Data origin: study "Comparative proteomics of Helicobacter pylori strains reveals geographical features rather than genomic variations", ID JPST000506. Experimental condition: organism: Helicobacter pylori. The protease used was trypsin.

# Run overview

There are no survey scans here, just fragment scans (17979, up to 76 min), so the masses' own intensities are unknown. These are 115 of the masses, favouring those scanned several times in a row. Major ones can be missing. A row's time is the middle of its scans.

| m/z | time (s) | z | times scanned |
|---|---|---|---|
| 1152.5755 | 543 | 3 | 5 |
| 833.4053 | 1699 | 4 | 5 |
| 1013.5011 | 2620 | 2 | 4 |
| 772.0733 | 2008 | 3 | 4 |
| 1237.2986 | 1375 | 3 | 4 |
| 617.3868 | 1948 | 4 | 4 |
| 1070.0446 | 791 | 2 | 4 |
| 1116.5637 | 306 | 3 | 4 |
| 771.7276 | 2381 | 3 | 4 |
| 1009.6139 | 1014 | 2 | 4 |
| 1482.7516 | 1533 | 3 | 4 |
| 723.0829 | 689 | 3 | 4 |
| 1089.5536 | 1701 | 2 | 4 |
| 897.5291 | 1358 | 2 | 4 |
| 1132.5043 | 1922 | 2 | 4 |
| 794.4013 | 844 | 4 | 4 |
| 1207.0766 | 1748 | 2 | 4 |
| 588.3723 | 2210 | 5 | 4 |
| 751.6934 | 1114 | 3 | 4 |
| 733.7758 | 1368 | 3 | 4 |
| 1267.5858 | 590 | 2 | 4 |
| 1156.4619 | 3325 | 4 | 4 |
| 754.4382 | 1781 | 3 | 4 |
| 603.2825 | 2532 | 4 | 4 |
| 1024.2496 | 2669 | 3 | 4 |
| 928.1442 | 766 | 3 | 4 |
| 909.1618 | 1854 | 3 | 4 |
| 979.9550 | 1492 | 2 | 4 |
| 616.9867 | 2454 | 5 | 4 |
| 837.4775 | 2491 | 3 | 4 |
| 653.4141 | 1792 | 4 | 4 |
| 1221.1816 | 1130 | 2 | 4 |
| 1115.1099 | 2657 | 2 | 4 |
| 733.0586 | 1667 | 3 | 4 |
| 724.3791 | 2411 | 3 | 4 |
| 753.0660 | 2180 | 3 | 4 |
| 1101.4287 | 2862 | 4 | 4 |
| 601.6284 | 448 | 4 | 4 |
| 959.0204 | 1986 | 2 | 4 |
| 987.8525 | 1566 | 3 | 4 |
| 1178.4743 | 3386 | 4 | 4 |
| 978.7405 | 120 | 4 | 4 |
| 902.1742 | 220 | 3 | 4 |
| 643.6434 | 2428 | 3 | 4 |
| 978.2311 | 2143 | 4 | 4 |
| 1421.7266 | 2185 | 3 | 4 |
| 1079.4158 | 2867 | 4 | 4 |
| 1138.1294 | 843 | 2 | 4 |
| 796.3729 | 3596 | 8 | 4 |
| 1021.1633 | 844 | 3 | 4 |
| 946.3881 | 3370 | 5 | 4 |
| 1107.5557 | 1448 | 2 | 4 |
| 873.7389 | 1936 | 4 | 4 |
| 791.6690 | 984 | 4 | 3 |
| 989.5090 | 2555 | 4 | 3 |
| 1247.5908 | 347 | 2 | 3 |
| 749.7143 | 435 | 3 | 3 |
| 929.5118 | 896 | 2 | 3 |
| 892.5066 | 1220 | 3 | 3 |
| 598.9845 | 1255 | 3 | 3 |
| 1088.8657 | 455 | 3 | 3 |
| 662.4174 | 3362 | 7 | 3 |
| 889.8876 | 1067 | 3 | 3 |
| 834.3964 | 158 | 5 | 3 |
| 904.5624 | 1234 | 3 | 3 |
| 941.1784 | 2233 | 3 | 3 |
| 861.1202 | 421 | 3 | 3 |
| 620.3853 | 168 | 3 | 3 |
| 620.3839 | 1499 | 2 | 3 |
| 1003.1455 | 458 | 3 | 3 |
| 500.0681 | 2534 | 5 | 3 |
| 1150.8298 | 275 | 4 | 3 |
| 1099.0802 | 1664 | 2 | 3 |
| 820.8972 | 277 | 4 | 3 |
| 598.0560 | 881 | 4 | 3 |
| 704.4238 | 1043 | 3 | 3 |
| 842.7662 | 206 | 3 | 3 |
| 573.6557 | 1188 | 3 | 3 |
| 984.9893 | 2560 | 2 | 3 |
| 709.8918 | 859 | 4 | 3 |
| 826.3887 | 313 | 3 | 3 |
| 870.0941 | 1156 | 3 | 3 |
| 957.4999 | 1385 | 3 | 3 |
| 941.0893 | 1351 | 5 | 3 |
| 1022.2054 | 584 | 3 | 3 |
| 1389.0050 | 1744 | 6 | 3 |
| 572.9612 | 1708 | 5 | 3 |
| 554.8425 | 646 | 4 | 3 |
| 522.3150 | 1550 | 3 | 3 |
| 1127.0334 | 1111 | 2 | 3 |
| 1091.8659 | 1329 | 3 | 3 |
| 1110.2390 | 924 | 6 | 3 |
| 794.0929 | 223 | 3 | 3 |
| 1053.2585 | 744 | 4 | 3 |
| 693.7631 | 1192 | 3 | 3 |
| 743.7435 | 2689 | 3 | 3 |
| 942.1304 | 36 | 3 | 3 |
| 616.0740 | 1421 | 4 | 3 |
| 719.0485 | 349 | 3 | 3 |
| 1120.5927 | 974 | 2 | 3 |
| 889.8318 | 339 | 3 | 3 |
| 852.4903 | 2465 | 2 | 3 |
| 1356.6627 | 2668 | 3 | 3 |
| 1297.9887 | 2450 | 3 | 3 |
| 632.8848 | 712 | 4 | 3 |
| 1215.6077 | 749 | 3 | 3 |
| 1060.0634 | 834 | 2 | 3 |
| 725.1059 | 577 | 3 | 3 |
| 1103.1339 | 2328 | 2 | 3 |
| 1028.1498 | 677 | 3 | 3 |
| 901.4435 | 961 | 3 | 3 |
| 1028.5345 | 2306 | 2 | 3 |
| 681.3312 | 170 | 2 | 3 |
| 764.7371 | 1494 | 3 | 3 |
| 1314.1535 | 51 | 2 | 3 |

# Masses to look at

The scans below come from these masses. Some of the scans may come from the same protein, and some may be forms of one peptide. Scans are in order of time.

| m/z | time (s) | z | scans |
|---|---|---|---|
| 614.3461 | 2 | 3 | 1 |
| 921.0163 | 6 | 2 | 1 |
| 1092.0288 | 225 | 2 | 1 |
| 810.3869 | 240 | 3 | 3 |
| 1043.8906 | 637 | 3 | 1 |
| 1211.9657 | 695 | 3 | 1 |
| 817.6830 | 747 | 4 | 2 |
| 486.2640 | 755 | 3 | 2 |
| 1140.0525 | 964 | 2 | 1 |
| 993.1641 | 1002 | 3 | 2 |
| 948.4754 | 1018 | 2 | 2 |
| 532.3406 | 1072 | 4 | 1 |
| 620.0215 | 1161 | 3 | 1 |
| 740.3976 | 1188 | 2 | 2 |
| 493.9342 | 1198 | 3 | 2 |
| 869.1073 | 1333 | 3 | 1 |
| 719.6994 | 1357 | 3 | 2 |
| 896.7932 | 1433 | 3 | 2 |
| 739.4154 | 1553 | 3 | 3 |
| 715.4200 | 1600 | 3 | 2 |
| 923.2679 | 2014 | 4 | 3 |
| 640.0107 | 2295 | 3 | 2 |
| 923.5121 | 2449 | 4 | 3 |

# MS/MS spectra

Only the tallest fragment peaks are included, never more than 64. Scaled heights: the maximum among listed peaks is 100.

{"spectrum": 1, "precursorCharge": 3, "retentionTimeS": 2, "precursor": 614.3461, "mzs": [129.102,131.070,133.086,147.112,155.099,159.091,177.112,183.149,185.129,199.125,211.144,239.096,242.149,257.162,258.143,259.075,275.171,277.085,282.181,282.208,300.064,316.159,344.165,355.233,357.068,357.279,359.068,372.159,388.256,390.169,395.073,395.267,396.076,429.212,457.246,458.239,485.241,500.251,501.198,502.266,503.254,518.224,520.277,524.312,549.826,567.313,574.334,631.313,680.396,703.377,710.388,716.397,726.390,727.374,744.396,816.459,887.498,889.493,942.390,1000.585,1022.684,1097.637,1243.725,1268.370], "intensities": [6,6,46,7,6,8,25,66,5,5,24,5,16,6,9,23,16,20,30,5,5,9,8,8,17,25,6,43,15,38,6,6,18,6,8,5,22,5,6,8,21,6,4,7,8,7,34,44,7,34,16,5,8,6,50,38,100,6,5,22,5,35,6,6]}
Top hit: EM[Oxidation]LLQIPIALEWLQK
Confidence: 0.99
Source protein: DNA polymerase I (polA, P56105)
Peak assignments: {"129.102": "y_1-H2O", "147.112": "y_1", "159.091": "Imm-W", "183.149": "int. IP-CO", "185.129": "int. IA", "211.144": "int. IP", "242.149": "int. LQ", "257.162": "y_2-H2O", "258.143": "y_2-NH3", "259.075": "b_2-H2O", "275.171": "y_2", "277.085": "b_2", "282.181": "int. PIA", "355.233": "int. LLQ", "372.159": "b_3-H2O", "388.256": "y_3", "390.169": "b_3", "395.267": "int. IPIA", "429.212": "int. LEW", "485.241": "b_4-H2O", "500.251": "int. ALEW", "502.266": "int. M[Oxidation]LLQ", "503.254": "b_4", "567.313": "b_5-CH4SO", "574.334": "y_4", "631.313": "b_5", "680.396": "b_6-CH4SO", "703.377": "y_5", "710.388": "int. PIALEW", "716.397": "a_6", "726.390": "b_6-H2O", "727.374": "b_6-NH3", "744.396": "b_6", "816.459": "y_6", "887.498": "y_7", "1000.585": "y_8", "1097.637": "y_9"}

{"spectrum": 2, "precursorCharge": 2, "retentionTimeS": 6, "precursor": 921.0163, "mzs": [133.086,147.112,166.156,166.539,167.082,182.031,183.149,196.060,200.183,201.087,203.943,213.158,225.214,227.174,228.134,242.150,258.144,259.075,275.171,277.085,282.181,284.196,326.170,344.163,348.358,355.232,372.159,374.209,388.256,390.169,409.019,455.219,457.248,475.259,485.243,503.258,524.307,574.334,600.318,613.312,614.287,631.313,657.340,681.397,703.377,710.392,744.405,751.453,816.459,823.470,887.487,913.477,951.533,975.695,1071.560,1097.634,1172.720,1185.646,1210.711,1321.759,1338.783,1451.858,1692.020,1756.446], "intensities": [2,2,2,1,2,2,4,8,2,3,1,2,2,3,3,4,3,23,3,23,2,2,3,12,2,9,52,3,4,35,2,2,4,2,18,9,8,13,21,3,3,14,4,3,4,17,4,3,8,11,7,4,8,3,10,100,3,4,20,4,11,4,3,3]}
Same neutral mass as scan 1, in a different charge state and at about the same time. Shared peaks include that scan's y_1, y_2, y_3, y_4, y_5, y_6, y_7 and y_9.
Top hit: EM[Oxidation]LLQIPIALEWLQK
Confidence: 0.99
Source protein: DNA polymerase I (polA, P56105)
Peak assignments: {"147.112": "y_1", "227.174": "int. LL", "242.150": "int. LQ", "258.144": "y_2-NH3", "259.075": "b_2-H2O", "275.171": "y_2", "277.085": "b_2", "282.181": "int. PIA", "326.170": "b_3-CH4SO", "355.232": "int. LLQ", "372.159": "b_3-H2O", "374.209": "int. M[Oxidation]LL", "388.256": "y_3", "390.169": "b_3", "475.259": "a_4", "485.243": "b_4-H2O", "503.258": "b_4", "524.307": "int. PIALE", "574.334": "y_4", "614.287": "b_5-NH3", "631.313": "b_5", "703.377": "y_5", "744.405": "b_6", "816.459": "y_6", "887.487": "y_7", "1097.634": "y_9", "1210.711": "y_10", "1321.759": "y_11-NH3", "1338.783": "y_11", "1451.858": "y_12"}

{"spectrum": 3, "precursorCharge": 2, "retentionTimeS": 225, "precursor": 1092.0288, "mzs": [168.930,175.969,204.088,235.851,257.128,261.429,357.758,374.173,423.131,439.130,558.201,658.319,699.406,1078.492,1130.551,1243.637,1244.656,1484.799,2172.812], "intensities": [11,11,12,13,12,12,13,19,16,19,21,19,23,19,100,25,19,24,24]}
Top hit: YC[Carbamidomethyl]DFLGAILPFEVGYYQK
Confidence: 0.90
Source protein: Lipid-A-disaccharide synthase (lpxB, A0AAD1G459)
Peak assignments: {"374.173": "int. PFE", "423.131": "int. C[Carbamidomethyl]DF", "439.130": "b_3", "658.319": "y_5", "1130.551": "y_9", "1243.637": "y_10", "1484.799": "y_13"}

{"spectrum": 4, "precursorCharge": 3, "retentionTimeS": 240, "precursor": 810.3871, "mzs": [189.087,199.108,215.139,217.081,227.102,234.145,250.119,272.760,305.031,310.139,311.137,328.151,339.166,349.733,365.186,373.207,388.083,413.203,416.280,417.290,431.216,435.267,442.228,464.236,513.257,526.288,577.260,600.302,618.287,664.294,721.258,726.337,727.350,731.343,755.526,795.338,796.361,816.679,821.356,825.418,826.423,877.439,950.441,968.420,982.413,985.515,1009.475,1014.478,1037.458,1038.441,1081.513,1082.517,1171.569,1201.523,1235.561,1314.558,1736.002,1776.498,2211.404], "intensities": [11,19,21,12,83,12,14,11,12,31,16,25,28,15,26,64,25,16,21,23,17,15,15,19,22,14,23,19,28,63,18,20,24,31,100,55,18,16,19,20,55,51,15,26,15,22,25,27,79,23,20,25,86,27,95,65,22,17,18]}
Top hit: VLC[Carbamidomethyl]DFDAFLLPETLMSGM[Oxidation]PEK
Confidence: 0.90
Source protein: Uncharacterized protein (F7218_05970, A0A7K1P129)
Peak assignments: {"310.139": "int. PET-H2O", "328.151": "int. PET", "373.207": "y_3", "577.260": "y_5", "600.302": "y_6-CH4SO", "618.287": "y_11^2", "664.294": "y_6", "731.343": "y_7-CH4SO", "795.338": "y_7", "821.356": "b_7", "968.420": "b_8", "1009.475": "y_9", "1081.513": "b_9", "1082.517": "b_9+i", "1171.569": "y_11-CH4SO", "1235.561": "y_11"}

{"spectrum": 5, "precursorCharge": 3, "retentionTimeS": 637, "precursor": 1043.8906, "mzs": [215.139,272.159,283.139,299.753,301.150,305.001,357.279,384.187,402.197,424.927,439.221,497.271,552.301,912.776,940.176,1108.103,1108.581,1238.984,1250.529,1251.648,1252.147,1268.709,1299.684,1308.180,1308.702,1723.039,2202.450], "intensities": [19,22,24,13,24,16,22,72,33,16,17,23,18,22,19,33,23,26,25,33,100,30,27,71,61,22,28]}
Top hit: NSVTILNSSGGITYNNLLNHALNSLTSALK
Confidence: 0.60
Source protein: Toxin (HGK51_01485, A0ABD7CC45), if the peptide is right
Peak assignments: {"215.139": "int. TI", "272.159": "int. GIT", "283.139": "b_3-H2O", "301.150": "b_3", "384.187": "b_4-H2O", "402.197": "b_4", "497.271": "b_5-H2O", "1251.648": "y_24^2", "1299.684": "y_25-NH3^2", "1308.180": "y_25^2"}

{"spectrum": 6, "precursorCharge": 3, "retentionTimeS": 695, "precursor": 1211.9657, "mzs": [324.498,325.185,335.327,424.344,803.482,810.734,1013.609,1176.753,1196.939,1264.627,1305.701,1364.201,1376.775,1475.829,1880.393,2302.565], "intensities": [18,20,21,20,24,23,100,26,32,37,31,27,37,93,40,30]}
Top hit: EFLNEQLENIDLNYPNLVVAYEPIWAIGTKK
Confidence: 0.60
Source protein: a variant or close relative of Triosephosphate isomerase (tpiA, P56076), if the peptide is right
Peak assignments: {"325.185": "int. PNL", "803.482": "y_7", "1013.609": "y_9", "1305.701": "y_11", "1376.775": "y_12", "1475.829": "y_13"}

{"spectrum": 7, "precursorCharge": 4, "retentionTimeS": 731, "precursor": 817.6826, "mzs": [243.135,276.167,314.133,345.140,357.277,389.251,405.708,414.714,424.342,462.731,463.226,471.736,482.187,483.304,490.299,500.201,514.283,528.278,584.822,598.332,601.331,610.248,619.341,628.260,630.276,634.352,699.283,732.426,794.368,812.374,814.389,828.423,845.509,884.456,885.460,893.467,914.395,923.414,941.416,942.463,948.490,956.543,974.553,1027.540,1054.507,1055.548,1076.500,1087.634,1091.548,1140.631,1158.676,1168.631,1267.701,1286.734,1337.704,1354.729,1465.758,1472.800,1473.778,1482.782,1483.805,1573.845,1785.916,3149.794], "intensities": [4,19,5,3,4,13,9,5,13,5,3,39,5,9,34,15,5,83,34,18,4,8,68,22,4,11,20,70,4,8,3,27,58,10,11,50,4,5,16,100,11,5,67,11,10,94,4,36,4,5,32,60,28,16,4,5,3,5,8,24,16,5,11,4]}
Top hit: [Carbamidomethyl]-RLGVDTENLLVSQPDTGEQALEILETITR
Confidence: 0.50
Source protein: Protein RecA (recA, P42445), if the peptide is right
Peak assignments: {"243.135": "int. LE", "276.167": "y_2", "314.133": "int. PDT", "345.140": "int. TEN", "389.251": "y_3", "405.708": "b_7-H2O^2", "414.714": "b_7^2", "462.731": "b_8-H2O^2", "463.226": "b_8-NH3^2", "471.736": "b_8^2", "483.304": "b_4", "490.299": "y_4", "500.201": "int. PDTGE", "528.278": "b_9^2", "584.822": "b_10^2", "598.332": "b_5", "601.331": "y_5-H2O", "619.341": "y_5", "628.260": "int. PDTGEQ", "634.352": "b_11^2", "732.426": "y_6", "828.423": "b_7", "845.509": "y_7", "884.456": "y_16-H2O^2", "893.467": "y_16^2", "942.463": "b_8", "948.490": "y_17-H2O^2", "956.543": "y_8-H2O", "974.553": "y_8", "1055.548": "b_9", "1087.634": "y_9", "1140.631": "a_10", "1158.676": "y_10", "1168.631": "b_10", "1267.701": "b_11", "1286.734": "y_11", "1337.704": "b_12-NH3", "1354.729": "b_12", "1465.758": "b_13-NH3", "1472.800": "y_13", "1482.782": "b_13", "1573.845": "y_14", "1785.916": "y_16"}

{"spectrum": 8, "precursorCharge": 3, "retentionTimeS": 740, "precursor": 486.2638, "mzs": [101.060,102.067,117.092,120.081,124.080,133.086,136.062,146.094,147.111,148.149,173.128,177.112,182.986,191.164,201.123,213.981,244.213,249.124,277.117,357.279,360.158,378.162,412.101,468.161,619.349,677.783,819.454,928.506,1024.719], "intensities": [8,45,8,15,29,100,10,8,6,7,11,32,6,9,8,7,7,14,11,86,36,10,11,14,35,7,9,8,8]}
Top hit: FETFISIMDILK
Confidence: 0.90
Source protein: Biopolymer transport protein ExbD (exbD, O25898)
Peak assignments: {"120.081": "Imm-F", "147.111": "y_1", "249.124": "a_2", "277.117": "b_2", "360.158": "b_3-H2O", "378.162": "b_3", "619.349": "y_5", "819.454": "y_7"}

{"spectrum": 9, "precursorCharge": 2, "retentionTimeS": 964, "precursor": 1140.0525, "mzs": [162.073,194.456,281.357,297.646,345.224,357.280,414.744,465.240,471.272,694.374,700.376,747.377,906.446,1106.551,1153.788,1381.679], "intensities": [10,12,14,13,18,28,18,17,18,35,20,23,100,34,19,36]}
Top hit: YLLNC[Carbamidomethyl]SFFQSLPDYWGLR
Confidence: 0.90
Source protein: Arginine decarboxylase (AM496_03255, A0ABD4B6K2)
Peak assignments: {"345.224": "y_3", "694.374": "y_5", "906.446": "y_7", "1106.551": "y_9", "1381.679": "y_11"}

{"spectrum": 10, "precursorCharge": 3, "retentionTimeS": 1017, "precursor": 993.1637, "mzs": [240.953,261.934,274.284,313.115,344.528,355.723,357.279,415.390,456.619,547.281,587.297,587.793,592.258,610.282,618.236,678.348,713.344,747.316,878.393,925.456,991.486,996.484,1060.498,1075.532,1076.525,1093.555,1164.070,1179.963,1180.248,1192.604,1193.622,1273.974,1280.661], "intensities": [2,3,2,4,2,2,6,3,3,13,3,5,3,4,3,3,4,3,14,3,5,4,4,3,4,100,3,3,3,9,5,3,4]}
Top hit: FDTDSQAIISLFVSSSSVPATTLNDYAK
Confidence: 0.90
Source protein: Acriflavin resistance protein (BB406_04130, A0AAE5U7J2)
Peak assignments: {"547.281": "y_10^2", "610.282": "y_5", "878.393": "b_8", "925.456": "y_8", "991.486": "b_9", "996.484": "y_9", "1060.498": "b_10-H2O", "1075.532": "y_10-H2O", "1076.525": "y_10-NH3", "1093.555": "y_10", "1192.604": "y_11"}

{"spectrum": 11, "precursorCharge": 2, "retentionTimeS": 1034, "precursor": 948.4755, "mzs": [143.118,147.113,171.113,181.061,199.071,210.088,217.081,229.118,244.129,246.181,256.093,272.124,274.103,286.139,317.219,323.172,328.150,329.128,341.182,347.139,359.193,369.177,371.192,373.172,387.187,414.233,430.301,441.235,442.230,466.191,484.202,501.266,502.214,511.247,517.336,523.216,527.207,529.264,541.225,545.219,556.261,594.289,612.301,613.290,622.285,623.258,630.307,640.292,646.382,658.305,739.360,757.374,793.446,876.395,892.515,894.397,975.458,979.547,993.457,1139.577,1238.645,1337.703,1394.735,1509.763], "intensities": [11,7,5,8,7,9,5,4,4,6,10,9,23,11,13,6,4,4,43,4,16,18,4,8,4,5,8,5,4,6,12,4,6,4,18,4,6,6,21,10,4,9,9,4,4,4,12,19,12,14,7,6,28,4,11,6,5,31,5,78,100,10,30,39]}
Top hit: ESGIDGVVC[Carbamidomethyl]SVFESLAVK
Confidence: 0.99
Source protein: Orotidine 5'-phosphate decarboxylase (pyrF, A0ABD7CAT5)
Peak assignments: {"143.118": "int. GI-CO", "147.113": "y_1", "171.113": "int. GI", "199.071": "b_2-H2O", "217.081": "b_2", "229.118": "int. ID", "246.181": "y_2", "256.093": "b_3-H2O", "272.124": "int. DGV", "274.103": "b_3", "286.139": "int. GID", "317.219": "y_3", "329.128": "int. VC[Carbamidomethyl]S-H2O", "347.139": "int. VC[Carbamidomethyl]S", "359.193": "a_4", "369.177": "b_4-H2O", "371.192": "int. DGVV", "373.172": "int. SGID", "387.187": "b_4", "430.301": "y_4", "484.202": "b_5-H2O", "502.214": "b_5", "517.336": "y_5", "541.225": "b_6-H2O", "630.307": "a_7", "640.292": "b_7-H2O", "646.382": "y_6", "658.305": "b_7", "739.360": "b_8-H2O", "757.374": "b_8", "793.446": "y_7", "892.515": "y_8", "979.547": "y_9", "1139.577": "y_10", "1238.645": "y_11", "1337.703": "y_12", "1394.735": "y_13", "1509.763": "y_14"}

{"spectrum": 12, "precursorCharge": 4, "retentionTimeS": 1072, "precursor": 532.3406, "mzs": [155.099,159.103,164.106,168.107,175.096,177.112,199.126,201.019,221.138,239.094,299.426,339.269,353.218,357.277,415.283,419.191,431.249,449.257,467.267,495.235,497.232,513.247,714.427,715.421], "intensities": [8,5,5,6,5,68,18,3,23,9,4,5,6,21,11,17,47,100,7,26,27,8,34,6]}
Top hit: none found

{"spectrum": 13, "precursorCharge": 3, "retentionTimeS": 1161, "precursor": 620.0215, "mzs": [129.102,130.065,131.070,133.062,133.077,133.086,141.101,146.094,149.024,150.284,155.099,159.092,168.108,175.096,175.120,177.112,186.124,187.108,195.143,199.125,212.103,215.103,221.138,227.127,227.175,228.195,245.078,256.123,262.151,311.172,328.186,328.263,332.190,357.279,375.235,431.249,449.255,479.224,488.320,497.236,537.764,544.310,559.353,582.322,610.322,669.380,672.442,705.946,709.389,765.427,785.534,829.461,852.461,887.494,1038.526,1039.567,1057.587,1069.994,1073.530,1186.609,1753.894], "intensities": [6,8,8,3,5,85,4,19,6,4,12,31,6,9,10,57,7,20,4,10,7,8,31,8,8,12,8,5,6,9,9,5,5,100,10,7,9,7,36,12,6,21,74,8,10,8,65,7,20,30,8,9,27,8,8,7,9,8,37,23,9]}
Top hit: K[Carbamidomethyl]LISC[Carbamidomethyl]GIDELLALISR
Confidence: 0.55
Close rivals: [Carbamidomethyl]-KLISC[Carbamidomethyl]GIDELLALISR 0.15
Source protein: UPF0026 protein HP_0117 (HP_0117, P56080), if the peptide is right
Peak assignments for the leading candidate: {"141.101": "b_2-H2O^2", "175.120": "y_1", "262.151": "y_2", "375.235": "y_3", "488.320": "y_4", "559.353": "y_5", "672.442": "y_6", "829.461": "b_7", "1073.530": "b_9", "1186.609": "b_10"}

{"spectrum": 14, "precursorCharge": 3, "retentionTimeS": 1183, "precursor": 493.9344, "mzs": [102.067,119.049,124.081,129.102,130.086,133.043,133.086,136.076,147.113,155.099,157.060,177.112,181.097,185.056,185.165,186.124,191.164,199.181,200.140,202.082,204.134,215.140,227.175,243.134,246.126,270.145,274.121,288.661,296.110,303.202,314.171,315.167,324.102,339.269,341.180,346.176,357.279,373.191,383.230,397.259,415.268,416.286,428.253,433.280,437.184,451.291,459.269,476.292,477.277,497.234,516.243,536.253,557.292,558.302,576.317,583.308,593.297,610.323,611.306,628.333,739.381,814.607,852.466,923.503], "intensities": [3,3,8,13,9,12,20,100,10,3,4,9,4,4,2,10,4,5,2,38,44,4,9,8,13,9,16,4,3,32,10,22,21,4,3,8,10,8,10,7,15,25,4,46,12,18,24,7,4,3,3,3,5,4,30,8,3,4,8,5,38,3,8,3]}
Top hit: SNLLEALYC[Carbamidomethyl]LVGK
Confidence: 0.99
Source protein: ATPase AAA (AA973_01780, A0A1A9H824)
Peak assignments: {"129.102": "y_1-H2O", "130.086": "y_1-NH3", "133.043": "Imm-C(cam)", "136.076": "Imm-Y", "147.113": "y_1", "185.056": "b_2-NH3", "186.124": "y_2-H2O", "199.181": "int. LL-CO", "202.082": "b_2", "204.134": "y_2", "215.140": "int. LE-CO", "227.175": "int. LL", "243.134": "int. LE", "246.126": "int. C[Carbamidomethyl]L-CO", "274.121": "int. C[Carbamidomethyl]L", "288.661": "y_5^2", "303.202": "y_3", "314.171": "int. LEA", "315.167": "b_3", "324.102": "int. YC[Carbamidomethyl]", "373.191": "int. C[Carbamidomethyl]LV", "416.286": "y_4", "428.253": "b_4", "437.184": "int. LYC[Carbamidomethyl]", "536.253": "int. YC[Carbamidomethyl]LV", "557.292": "b_5", "576.317": "y_5", "610.323": "b_6-H2O", "611.306": "b_6-NH3", "628.333": "b_6", "739.381": "y_6", "852.466": "y_7", "923.503": "y_8"}

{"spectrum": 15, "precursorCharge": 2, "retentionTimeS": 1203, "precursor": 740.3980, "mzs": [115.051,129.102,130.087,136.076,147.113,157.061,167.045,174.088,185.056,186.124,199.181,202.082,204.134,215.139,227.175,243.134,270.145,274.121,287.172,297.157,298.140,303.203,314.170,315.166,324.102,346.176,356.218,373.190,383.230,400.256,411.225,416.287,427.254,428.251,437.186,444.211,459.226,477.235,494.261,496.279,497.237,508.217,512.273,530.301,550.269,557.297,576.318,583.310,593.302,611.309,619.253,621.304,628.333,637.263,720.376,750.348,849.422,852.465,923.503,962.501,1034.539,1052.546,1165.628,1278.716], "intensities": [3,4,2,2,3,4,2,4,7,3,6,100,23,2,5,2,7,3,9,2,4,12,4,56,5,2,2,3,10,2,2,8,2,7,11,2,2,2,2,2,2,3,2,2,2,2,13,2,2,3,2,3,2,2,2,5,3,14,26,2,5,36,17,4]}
Same neutral mass as scan 14, at another charge and at about the same time. Shared peaks include that scan's b_6, y_1, y_2, y_3, y_4, y_5, y_7 and y_8.
Top hit: SNLLEALYC[Carbamidomethyl]LVGK
Confidence: 0.99
Source protein: ATPase AAA (AA973_01780, A0A1A9H824)
Peak assignments: {"129.102": "y_1-H2O", "130.087": "y_1-NH3", "136.076": "Imm-Y", "147.113": "y_1", "174.088": "a_2", "185.056": "b_2-NH3", "186.124": "y_2-H2O", "199.181": "int. LL-CO", "202.082": "b_2", "204.134": "y_2", "215.139": "int. LE-CO", "227.175": "int. LL", "243.134": "int. LE", "274.121": "int. C[Carbamidomethyl]L", "287.172": "a_3", "297.157": "b_3-H2O", "298.140": "b_3-NH3", "303.203": "y_3", "314.170": "int. LEA", "315.166": "b_3", "324.102": "int. YC[Carbamidomethyl]", "356.218": "int. LLE", "373.190": "int. C[Carbamidomethyl]LV", "400.256": "a_4", "411.225": "b_4-NH3", "416.287": "y_4", "427.254": "int. LLEA", "428.251": "b_4", "437.186": "int. LYC[Carbamidomethyl]", "477.235": "int. EALY", "550.269": "int. LYC[Carbamidomethyl]L", "557.297": "b_5", "576.318": "y_5", "611.309": "b_6-NH3", "628.333": "b_6", "852.465": "y_7", "923.503": "y_8", "1034.539": "y_9-H2O", "1052.546": "y_9", "1165.628": "y_10", "1278.716": "y_11"}

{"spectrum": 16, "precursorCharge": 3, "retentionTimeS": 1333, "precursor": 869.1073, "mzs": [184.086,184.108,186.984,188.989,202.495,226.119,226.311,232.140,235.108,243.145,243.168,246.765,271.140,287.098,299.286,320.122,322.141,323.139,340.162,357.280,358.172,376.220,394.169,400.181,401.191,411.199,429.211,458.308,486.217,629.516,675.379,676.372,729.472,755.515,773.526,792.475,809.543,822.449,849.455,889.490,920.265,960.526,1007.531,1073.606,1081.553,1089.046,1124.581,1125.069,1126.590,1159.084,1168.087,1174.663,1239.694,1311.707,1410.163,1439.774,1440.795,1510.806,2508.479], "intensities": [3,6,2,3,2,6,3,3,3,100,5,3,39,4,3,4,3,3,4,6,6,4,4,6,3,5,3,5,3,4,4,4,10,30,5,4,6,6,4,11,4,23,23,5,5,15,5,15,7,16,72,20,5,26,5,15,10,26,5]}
Top hit: [Carbamidomethyl]-NVSAYSTESVAQHTLAC[Carbamidomethyl]ALSLLGR
Confidence: 0.70
Source protein: D-2-hydroxyacid dehydrogenase (HGK51_00455, A0ABD7CAA1), if the peptide is right
Peak assignments: {"232.140": "y_2", "235.108": "int. AY", "243.145": "a_2", "271.140": "b_2", "322.141": "int. SAY", "340.162": "b_3-H2O", "358.172": "b_3", "411.199": "b_4-H2O", "429.211": "b_4", "458.308": "y_4", "729.472": "y_7", "889.490": "y_8", "960.526": "y_9", "1007.531": "y_19^2", "1073.606": "y_10", "1089.046": "y_20^2", "1124.581": "y_21^2", "1159.084": "y_22-H2O^2", "1168.087": "y_22^2", "1174.663": "y_11", "1311.707": "y_12", "1439.774": "y_13", "1510.806": "y_14"}

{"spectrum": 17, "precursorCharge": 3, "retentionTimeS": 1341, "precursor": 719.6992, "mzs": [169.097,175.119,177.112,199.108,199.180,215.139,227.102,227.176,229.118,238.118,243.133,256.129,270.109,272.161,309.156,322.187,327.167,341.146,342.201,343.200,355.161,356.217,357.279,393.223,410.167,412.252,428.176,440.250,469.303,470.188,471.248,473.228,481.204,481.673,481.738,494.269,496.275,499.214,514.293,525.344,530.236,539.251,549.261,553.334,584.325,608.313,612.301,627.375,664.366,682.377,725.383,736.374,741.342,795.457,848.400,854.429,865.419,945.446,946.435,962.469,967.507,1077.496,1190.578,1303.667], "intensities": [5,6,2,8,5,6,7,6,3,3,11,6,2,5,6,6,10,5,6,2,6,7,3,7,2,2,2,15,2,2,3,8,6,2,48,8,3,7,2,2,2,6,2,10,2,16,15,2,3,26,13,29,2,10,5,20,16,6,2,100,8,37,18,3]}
Top hit: GDPASALLEILDPEQNTAFR
Confidence: 0.99
Source protein: a variant or close relative of Lon protease (lon, A0A6F8EKQ1)
Peak assignments: {"169.097": "int. PA", "175.119": "y_1", "199.108": "int. PE-CO", "199.180": "int. LL-CO", "215.139": "int. LE-CO", "227.102": "int. PE", "227.176": "int. LL", "229.118": "int. LD", "238.118": "int. PAS-H2O", "243.133": "int. LE", "256.129": "int. PAS", "270.109": "b_3", "272.161": "int. SAL", "322.187": "y_2", "327.167": "int. PASA", "341.146": "b_4", "342.201": "int. ILD", "343.200": "int. ASAL", "355.161": "int. PEQ", "356.217": "int. LLE", "393.223": "y_3", "410.167": "b_5-H2O", "428.176": "b_5", "440.250": "int. PASAL", "469.303": "int. LLEI", "470.188": "int. DPEQ", "471.248": "int. EILD", "473.228": "y_8-NH3^2", "481.204": "b_6-H2O", "481.738": "y_8^2", "494.269": "y_4", "499.214": "b_6", "539.251": "y_9^2", "553.334": "int. PASALL", "608.313": "y_5", "612.301": "b_7", "725.383": "b_8", "736.374": "y_6", "854.429": "b_9", "865.419": "y_7", "945.446": "y_8-NH3", "962.469": "y_8", "967.507": "b_10", "1077.496": "y_9", "1190.578": "y_10", "1303.667": "y_11"}

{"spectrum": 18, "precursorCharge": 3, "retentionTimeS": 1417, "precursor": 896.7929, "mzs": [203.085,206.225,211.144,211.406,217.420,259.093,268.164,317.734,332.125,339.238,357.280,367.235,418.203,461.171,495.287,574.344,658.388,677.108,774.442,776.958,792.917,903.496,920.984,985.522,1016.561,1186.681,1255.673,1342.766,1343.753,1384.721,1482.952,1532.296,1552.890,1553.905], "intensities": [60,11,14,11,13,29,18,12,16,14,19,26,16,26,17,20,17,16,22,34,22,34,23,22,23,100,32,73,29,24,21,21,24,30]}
Top hit: AMEEIFQAAISLEGTLSGEHGIGLSK
Confidence: 0.90
Source protein: Glycolate oxidase subunit GlcD (B0X64_07505, A0A4Y4XIH6)
Peak assignments: {"203.085": "b_2", "332.125": "b_3", "461.171": "b_4", "574.344": "y_6", "792.917": "y_16^2", "1255.673": "y_13", "1384.721": "y_14"}

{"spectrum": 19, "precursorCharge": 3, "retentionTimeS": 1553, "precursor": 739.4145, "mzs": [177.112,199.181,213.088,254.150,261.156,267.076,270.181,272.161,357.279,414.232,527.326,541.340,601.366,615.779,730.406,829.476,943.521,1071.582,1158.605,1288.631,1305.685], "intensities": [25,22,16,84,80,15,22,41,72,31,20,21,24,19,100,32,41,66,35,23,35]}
Top hit: ASLIGSIGVIFSGANVENLLNK
Confidence: 0.90
Source protein: Endopeptidase IV (BB406_07345, A0AAE5U800)
Peak assignments: {"254.150": "b_3-H2O", "261.156": "y_2", "270.181": "int. IGV", "272.161": "b_3", "601.366": "y_5", "730.406": "y_6", "829.476": "y_7", "943.521": "y_8", "1071.582": "y_10", "1158.605": "y_11", "1305.685": "y_12"}

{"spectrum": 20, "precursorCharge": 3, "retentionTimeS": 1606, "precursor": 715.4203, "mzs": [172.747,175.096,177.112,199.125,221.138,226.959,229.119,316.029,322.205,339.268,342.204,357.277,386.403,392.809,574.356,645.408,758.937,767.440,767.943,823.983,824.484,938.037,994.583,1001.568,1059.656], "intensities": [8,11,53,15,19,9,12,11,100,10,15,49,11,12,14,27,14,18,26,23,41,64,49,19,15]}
Top hit: GVLDLLSFGLKNELASLAKR
Confidence: 0.90
Source protein: a variant or close relative of Polyisoprenoid-binding protein (F7218_01010, A0A0L0QDQ7)
Peak assignments: {"342.204": "int. LDL", "574.356": "y_5", "645.408": "y_6", "758.937": "y_14-NH3^2", "767.440": "y_14^2", "767.943": "y_14^2+i", "823.983": "y_15^2", "824.484": "y_15^2+i", "938.037": "y_17^2", "994.583": "y_18^2", "1001.568": "y_9"}

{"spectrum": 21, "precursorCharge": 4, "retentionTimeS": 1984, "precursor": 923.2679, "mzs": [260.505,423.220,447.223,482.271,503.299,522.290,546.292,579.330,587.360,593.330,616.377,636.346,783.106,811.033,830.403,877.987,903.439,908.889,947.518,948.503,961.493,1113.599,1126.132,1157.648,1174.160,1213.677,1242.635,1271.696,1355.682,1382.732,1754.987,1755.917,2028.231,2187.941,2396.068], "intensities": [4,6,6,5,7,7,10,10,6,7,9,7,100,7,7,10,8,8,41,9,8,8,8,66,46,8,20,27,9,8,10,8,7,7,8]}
Top hit: LLTYNGDLALVGLPPVEVAPALNVFEFIHLGNRK
Confidence: 0.60
Source protein: NAD(P)-dependent alcohol dehydrogenase (HK440_06145, A0AAE7DUW1), if the peptide is right
Peak assignments: {"423.220": "int. PPVE", "522.290": "int. PPVEV", "587.360": "y_5", "593.330": "int. PPVEVA", "783.106": "y_21^3", "877.987": "y_15^2", "961.493": "b_9", "1113.599": "y_9", "1174.160": "y_21^2", "1754.987": "y_15"}

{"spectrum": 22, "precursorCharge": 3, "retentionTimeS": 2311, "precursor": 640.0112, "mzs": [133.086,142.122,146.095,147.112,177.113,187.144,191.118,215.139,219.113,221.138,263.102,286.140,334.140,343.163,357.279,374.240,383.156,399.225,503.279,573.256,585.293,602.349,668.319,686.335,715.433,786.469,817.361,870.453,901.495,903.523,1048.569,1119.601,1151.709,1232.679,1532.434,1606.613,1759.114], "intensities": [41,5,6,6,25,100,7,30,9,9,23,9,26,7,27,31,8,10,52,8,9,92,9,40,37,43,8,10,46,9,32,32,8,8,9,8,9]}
Top hit: TIADN[Deamidated]GLLAFDALVENLK
Confidence: 0.90
Source protein: Nickel-dependent hydrogenase large subunit (F7218_07490, A0A7K1P1Y1)
Peak assignments: {"147.112": "y_1", "187.144": "a_2", "191.118": "int. AF-CO", "215.139": "b_2", "219.113": "int. AF", "263.102": "int. FD", "286.140": "int. N[Deamidated]GL", "334.140": "int. AFD", "374.240": "y_3", "399.225": "int. N[Deamidated]GLL", "503.279": "y_4", "573.256": "b_6", "602.349": "y_5", "668.319": "b_7-H2O", "686.335": "b_7", "715.433": "y_6", "786.469": "y_7", "870.453": "b_9", "901.495": "y_8", "1048.569": "y_9", "1119.601": "y_10", "1232.679": "y_11"}

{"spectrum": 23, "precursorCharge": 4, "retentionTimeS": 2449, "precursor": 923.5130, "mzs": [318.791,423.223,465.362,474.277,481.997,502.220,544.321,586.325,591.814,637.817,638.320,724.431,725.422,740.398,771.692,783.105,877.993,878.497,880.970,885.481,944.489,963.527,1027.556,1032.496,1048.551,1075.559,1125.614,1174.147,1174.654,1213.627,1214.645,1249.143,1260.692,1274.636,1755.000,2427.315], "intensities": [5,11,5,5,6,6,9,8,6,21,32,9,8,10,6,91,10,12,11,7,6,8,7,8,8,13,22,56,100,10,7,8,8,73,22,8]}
Top hit: LLTYN[Deamidated]GDLALVGLPPVEVAPALNVFEFIHLGNRK
Confidence: 0.90
Source protein: NAD(P)-dependent alcohol dehydrogenase (HK440_06145, A0AAE7DUW1)
Peak assignments: {"423.223": "int. PPVE", "474.277": "y_4", "724.431": "y_6", "783.105": "y_21^3", "877.993": "y_15^2", "878.497": "y_15^2+i", "944.489": "b_9-H2O", "1027.556": "y_18^2", "1075.559": "b_10", "1125.614": "y_20^2", "1174.147": "y_21^2", "1174.654": "b_11", "1213.627": "b_12-H2O", "1214.645": "b_12-NH3", "1260.692": "y_10", "1755.000": "y_15"}

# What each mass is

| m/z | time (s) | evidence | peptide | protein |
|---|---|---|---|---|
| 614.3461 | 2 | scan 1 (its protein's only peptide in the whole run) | EM[Oxidation]LLQIPIALEWLQK | polA (rests on one peptide) |
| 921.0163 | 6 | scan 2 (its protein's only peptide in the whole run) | EM[Oxidation]LLQIPIALEWLQK | polA (rests on one peptide) |
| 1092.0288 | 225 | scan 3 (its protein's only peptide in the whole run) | YC[Carbamidomethyl]DFLGAILPFEVGYYQK | lpxB (rests on one peptide) |
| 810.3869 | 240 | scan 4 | VLC[Carbamidomethyl]DFDAFLLPETLMSGM[Oxidation]PEK | Uncharacterized protein (A0A7K1P129) |
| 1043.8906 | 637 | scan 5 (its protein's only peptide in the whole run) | NSVTILNSSGGITYNNLLNHALNSLTSALK (uncertain) | Toxin (A0ABD7CC45), if the peptide is right (rests on one peptide) |
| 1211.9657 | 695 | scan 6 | EFLNEQLENIDLNYPNLVVAYEPIWAIGTKK (uncertain) | a variant or close relative of tpiA, if the peptide is right |
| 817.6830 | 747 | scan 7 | [Carbamidomethyl]-RLGVDTENLLVSQPDTGEQALEILETITR (uncertain) | recA, if the peptide is right |
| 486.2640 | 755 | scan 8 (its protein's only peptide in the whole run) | FETFISIMDILK | exbD (rests on one peptide) |
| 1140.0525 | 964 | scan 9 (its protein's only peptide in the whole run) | YLLNC[Carbamidomethyl]SFFQSLPDYWGLR | Arginine decarboxylase (A0ABD4B6K2) (rests on one peptide) |
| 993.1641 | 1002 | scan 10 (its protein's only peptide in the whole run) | FDTDSQAIISLFVSSSSVPATTLNDYAK | Acriflavin resistance protein (A0AAE5U7J2) (rests on one peptide) |
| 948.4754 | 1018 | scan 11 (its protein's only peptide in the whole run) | ESGIDGVVC[Carbamidomethyl]SVFESLAVK | pyrF (rests on one peptide) |
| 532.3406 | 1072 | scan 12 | unknown | - |
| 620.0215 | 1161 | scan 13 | K[Carbamidomethyl]LISC[Carbamidomethyl]GIDELLALISR (uncertain) | HP_0117, if the peptide is right |
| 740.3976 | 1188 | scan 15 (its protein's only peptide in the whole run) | SNLLEALYC[Carbamidomethyl]LVGK | ATPase AAA (A0A1A9H824) (rests on one peptide) |
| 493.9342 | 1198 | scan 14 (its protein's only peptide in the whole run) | SNLLEALYC[Carbamidomethyl]LVGK | ATPase AAA (A0A1A9H824) (rests on one peptide) |
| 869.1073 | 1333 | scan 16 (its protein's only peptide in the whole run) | [Carbamidomethyl]-NVSAYSTESVAQHTLAC[Carbamidomethyl]ALSLLGR (uncertain) | D-2-hydroxyacid dehydrogenase (A0ABD7CAA1), if the peptide is right (rests on one peptide) |
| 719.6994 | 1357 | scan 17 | GDPASALLEILDPEQNTAFR | a variant or close relative of lon |
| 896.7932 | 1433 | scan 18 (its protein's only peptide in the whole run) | AMEEIFQAAISLEGTLSGEHGIGLSK | Glycolate oxidase subunit GlcD (A0A4Y4XIH6) (rests on one peptide) |
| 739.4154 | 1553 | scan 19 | ASLIGSIGVIFSGANVENLLNK | Endopeptidase IV (A0AAE5U800) |
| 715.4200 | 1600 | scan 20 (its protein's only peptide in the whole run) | GVLDLLSFGLKNELASLAKR | a variant or close relative of Polyisoprenoid-binding protein (A0A0L0QDQ7) (rests on one peptide) |
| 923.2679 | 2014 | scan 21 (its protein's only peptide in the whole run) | LLTYNGDLALVGLPPVEVAPALNVFEFIHLGNRK (uncertain) | NAD(P)-dependent alcohol dehydrogenase (A0AAE7DUW1), if the peptide is right (rests on one peptide) |
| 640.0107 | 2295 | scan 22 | TIADN[Deamidated]GLLAFDALVENLK | Nickel-dependent hydrogenase large subunit (A0A7K1P1Y1) |
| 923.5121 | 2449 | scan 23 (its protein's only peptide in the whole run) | LLTYN[Deamidated]GDLALVGLPPVEVAPALNVFEFIHLGNRK | NAD(P)-dependent alcohol dehydrogenase (A0AAE7DUW1) (rests on one peptide) |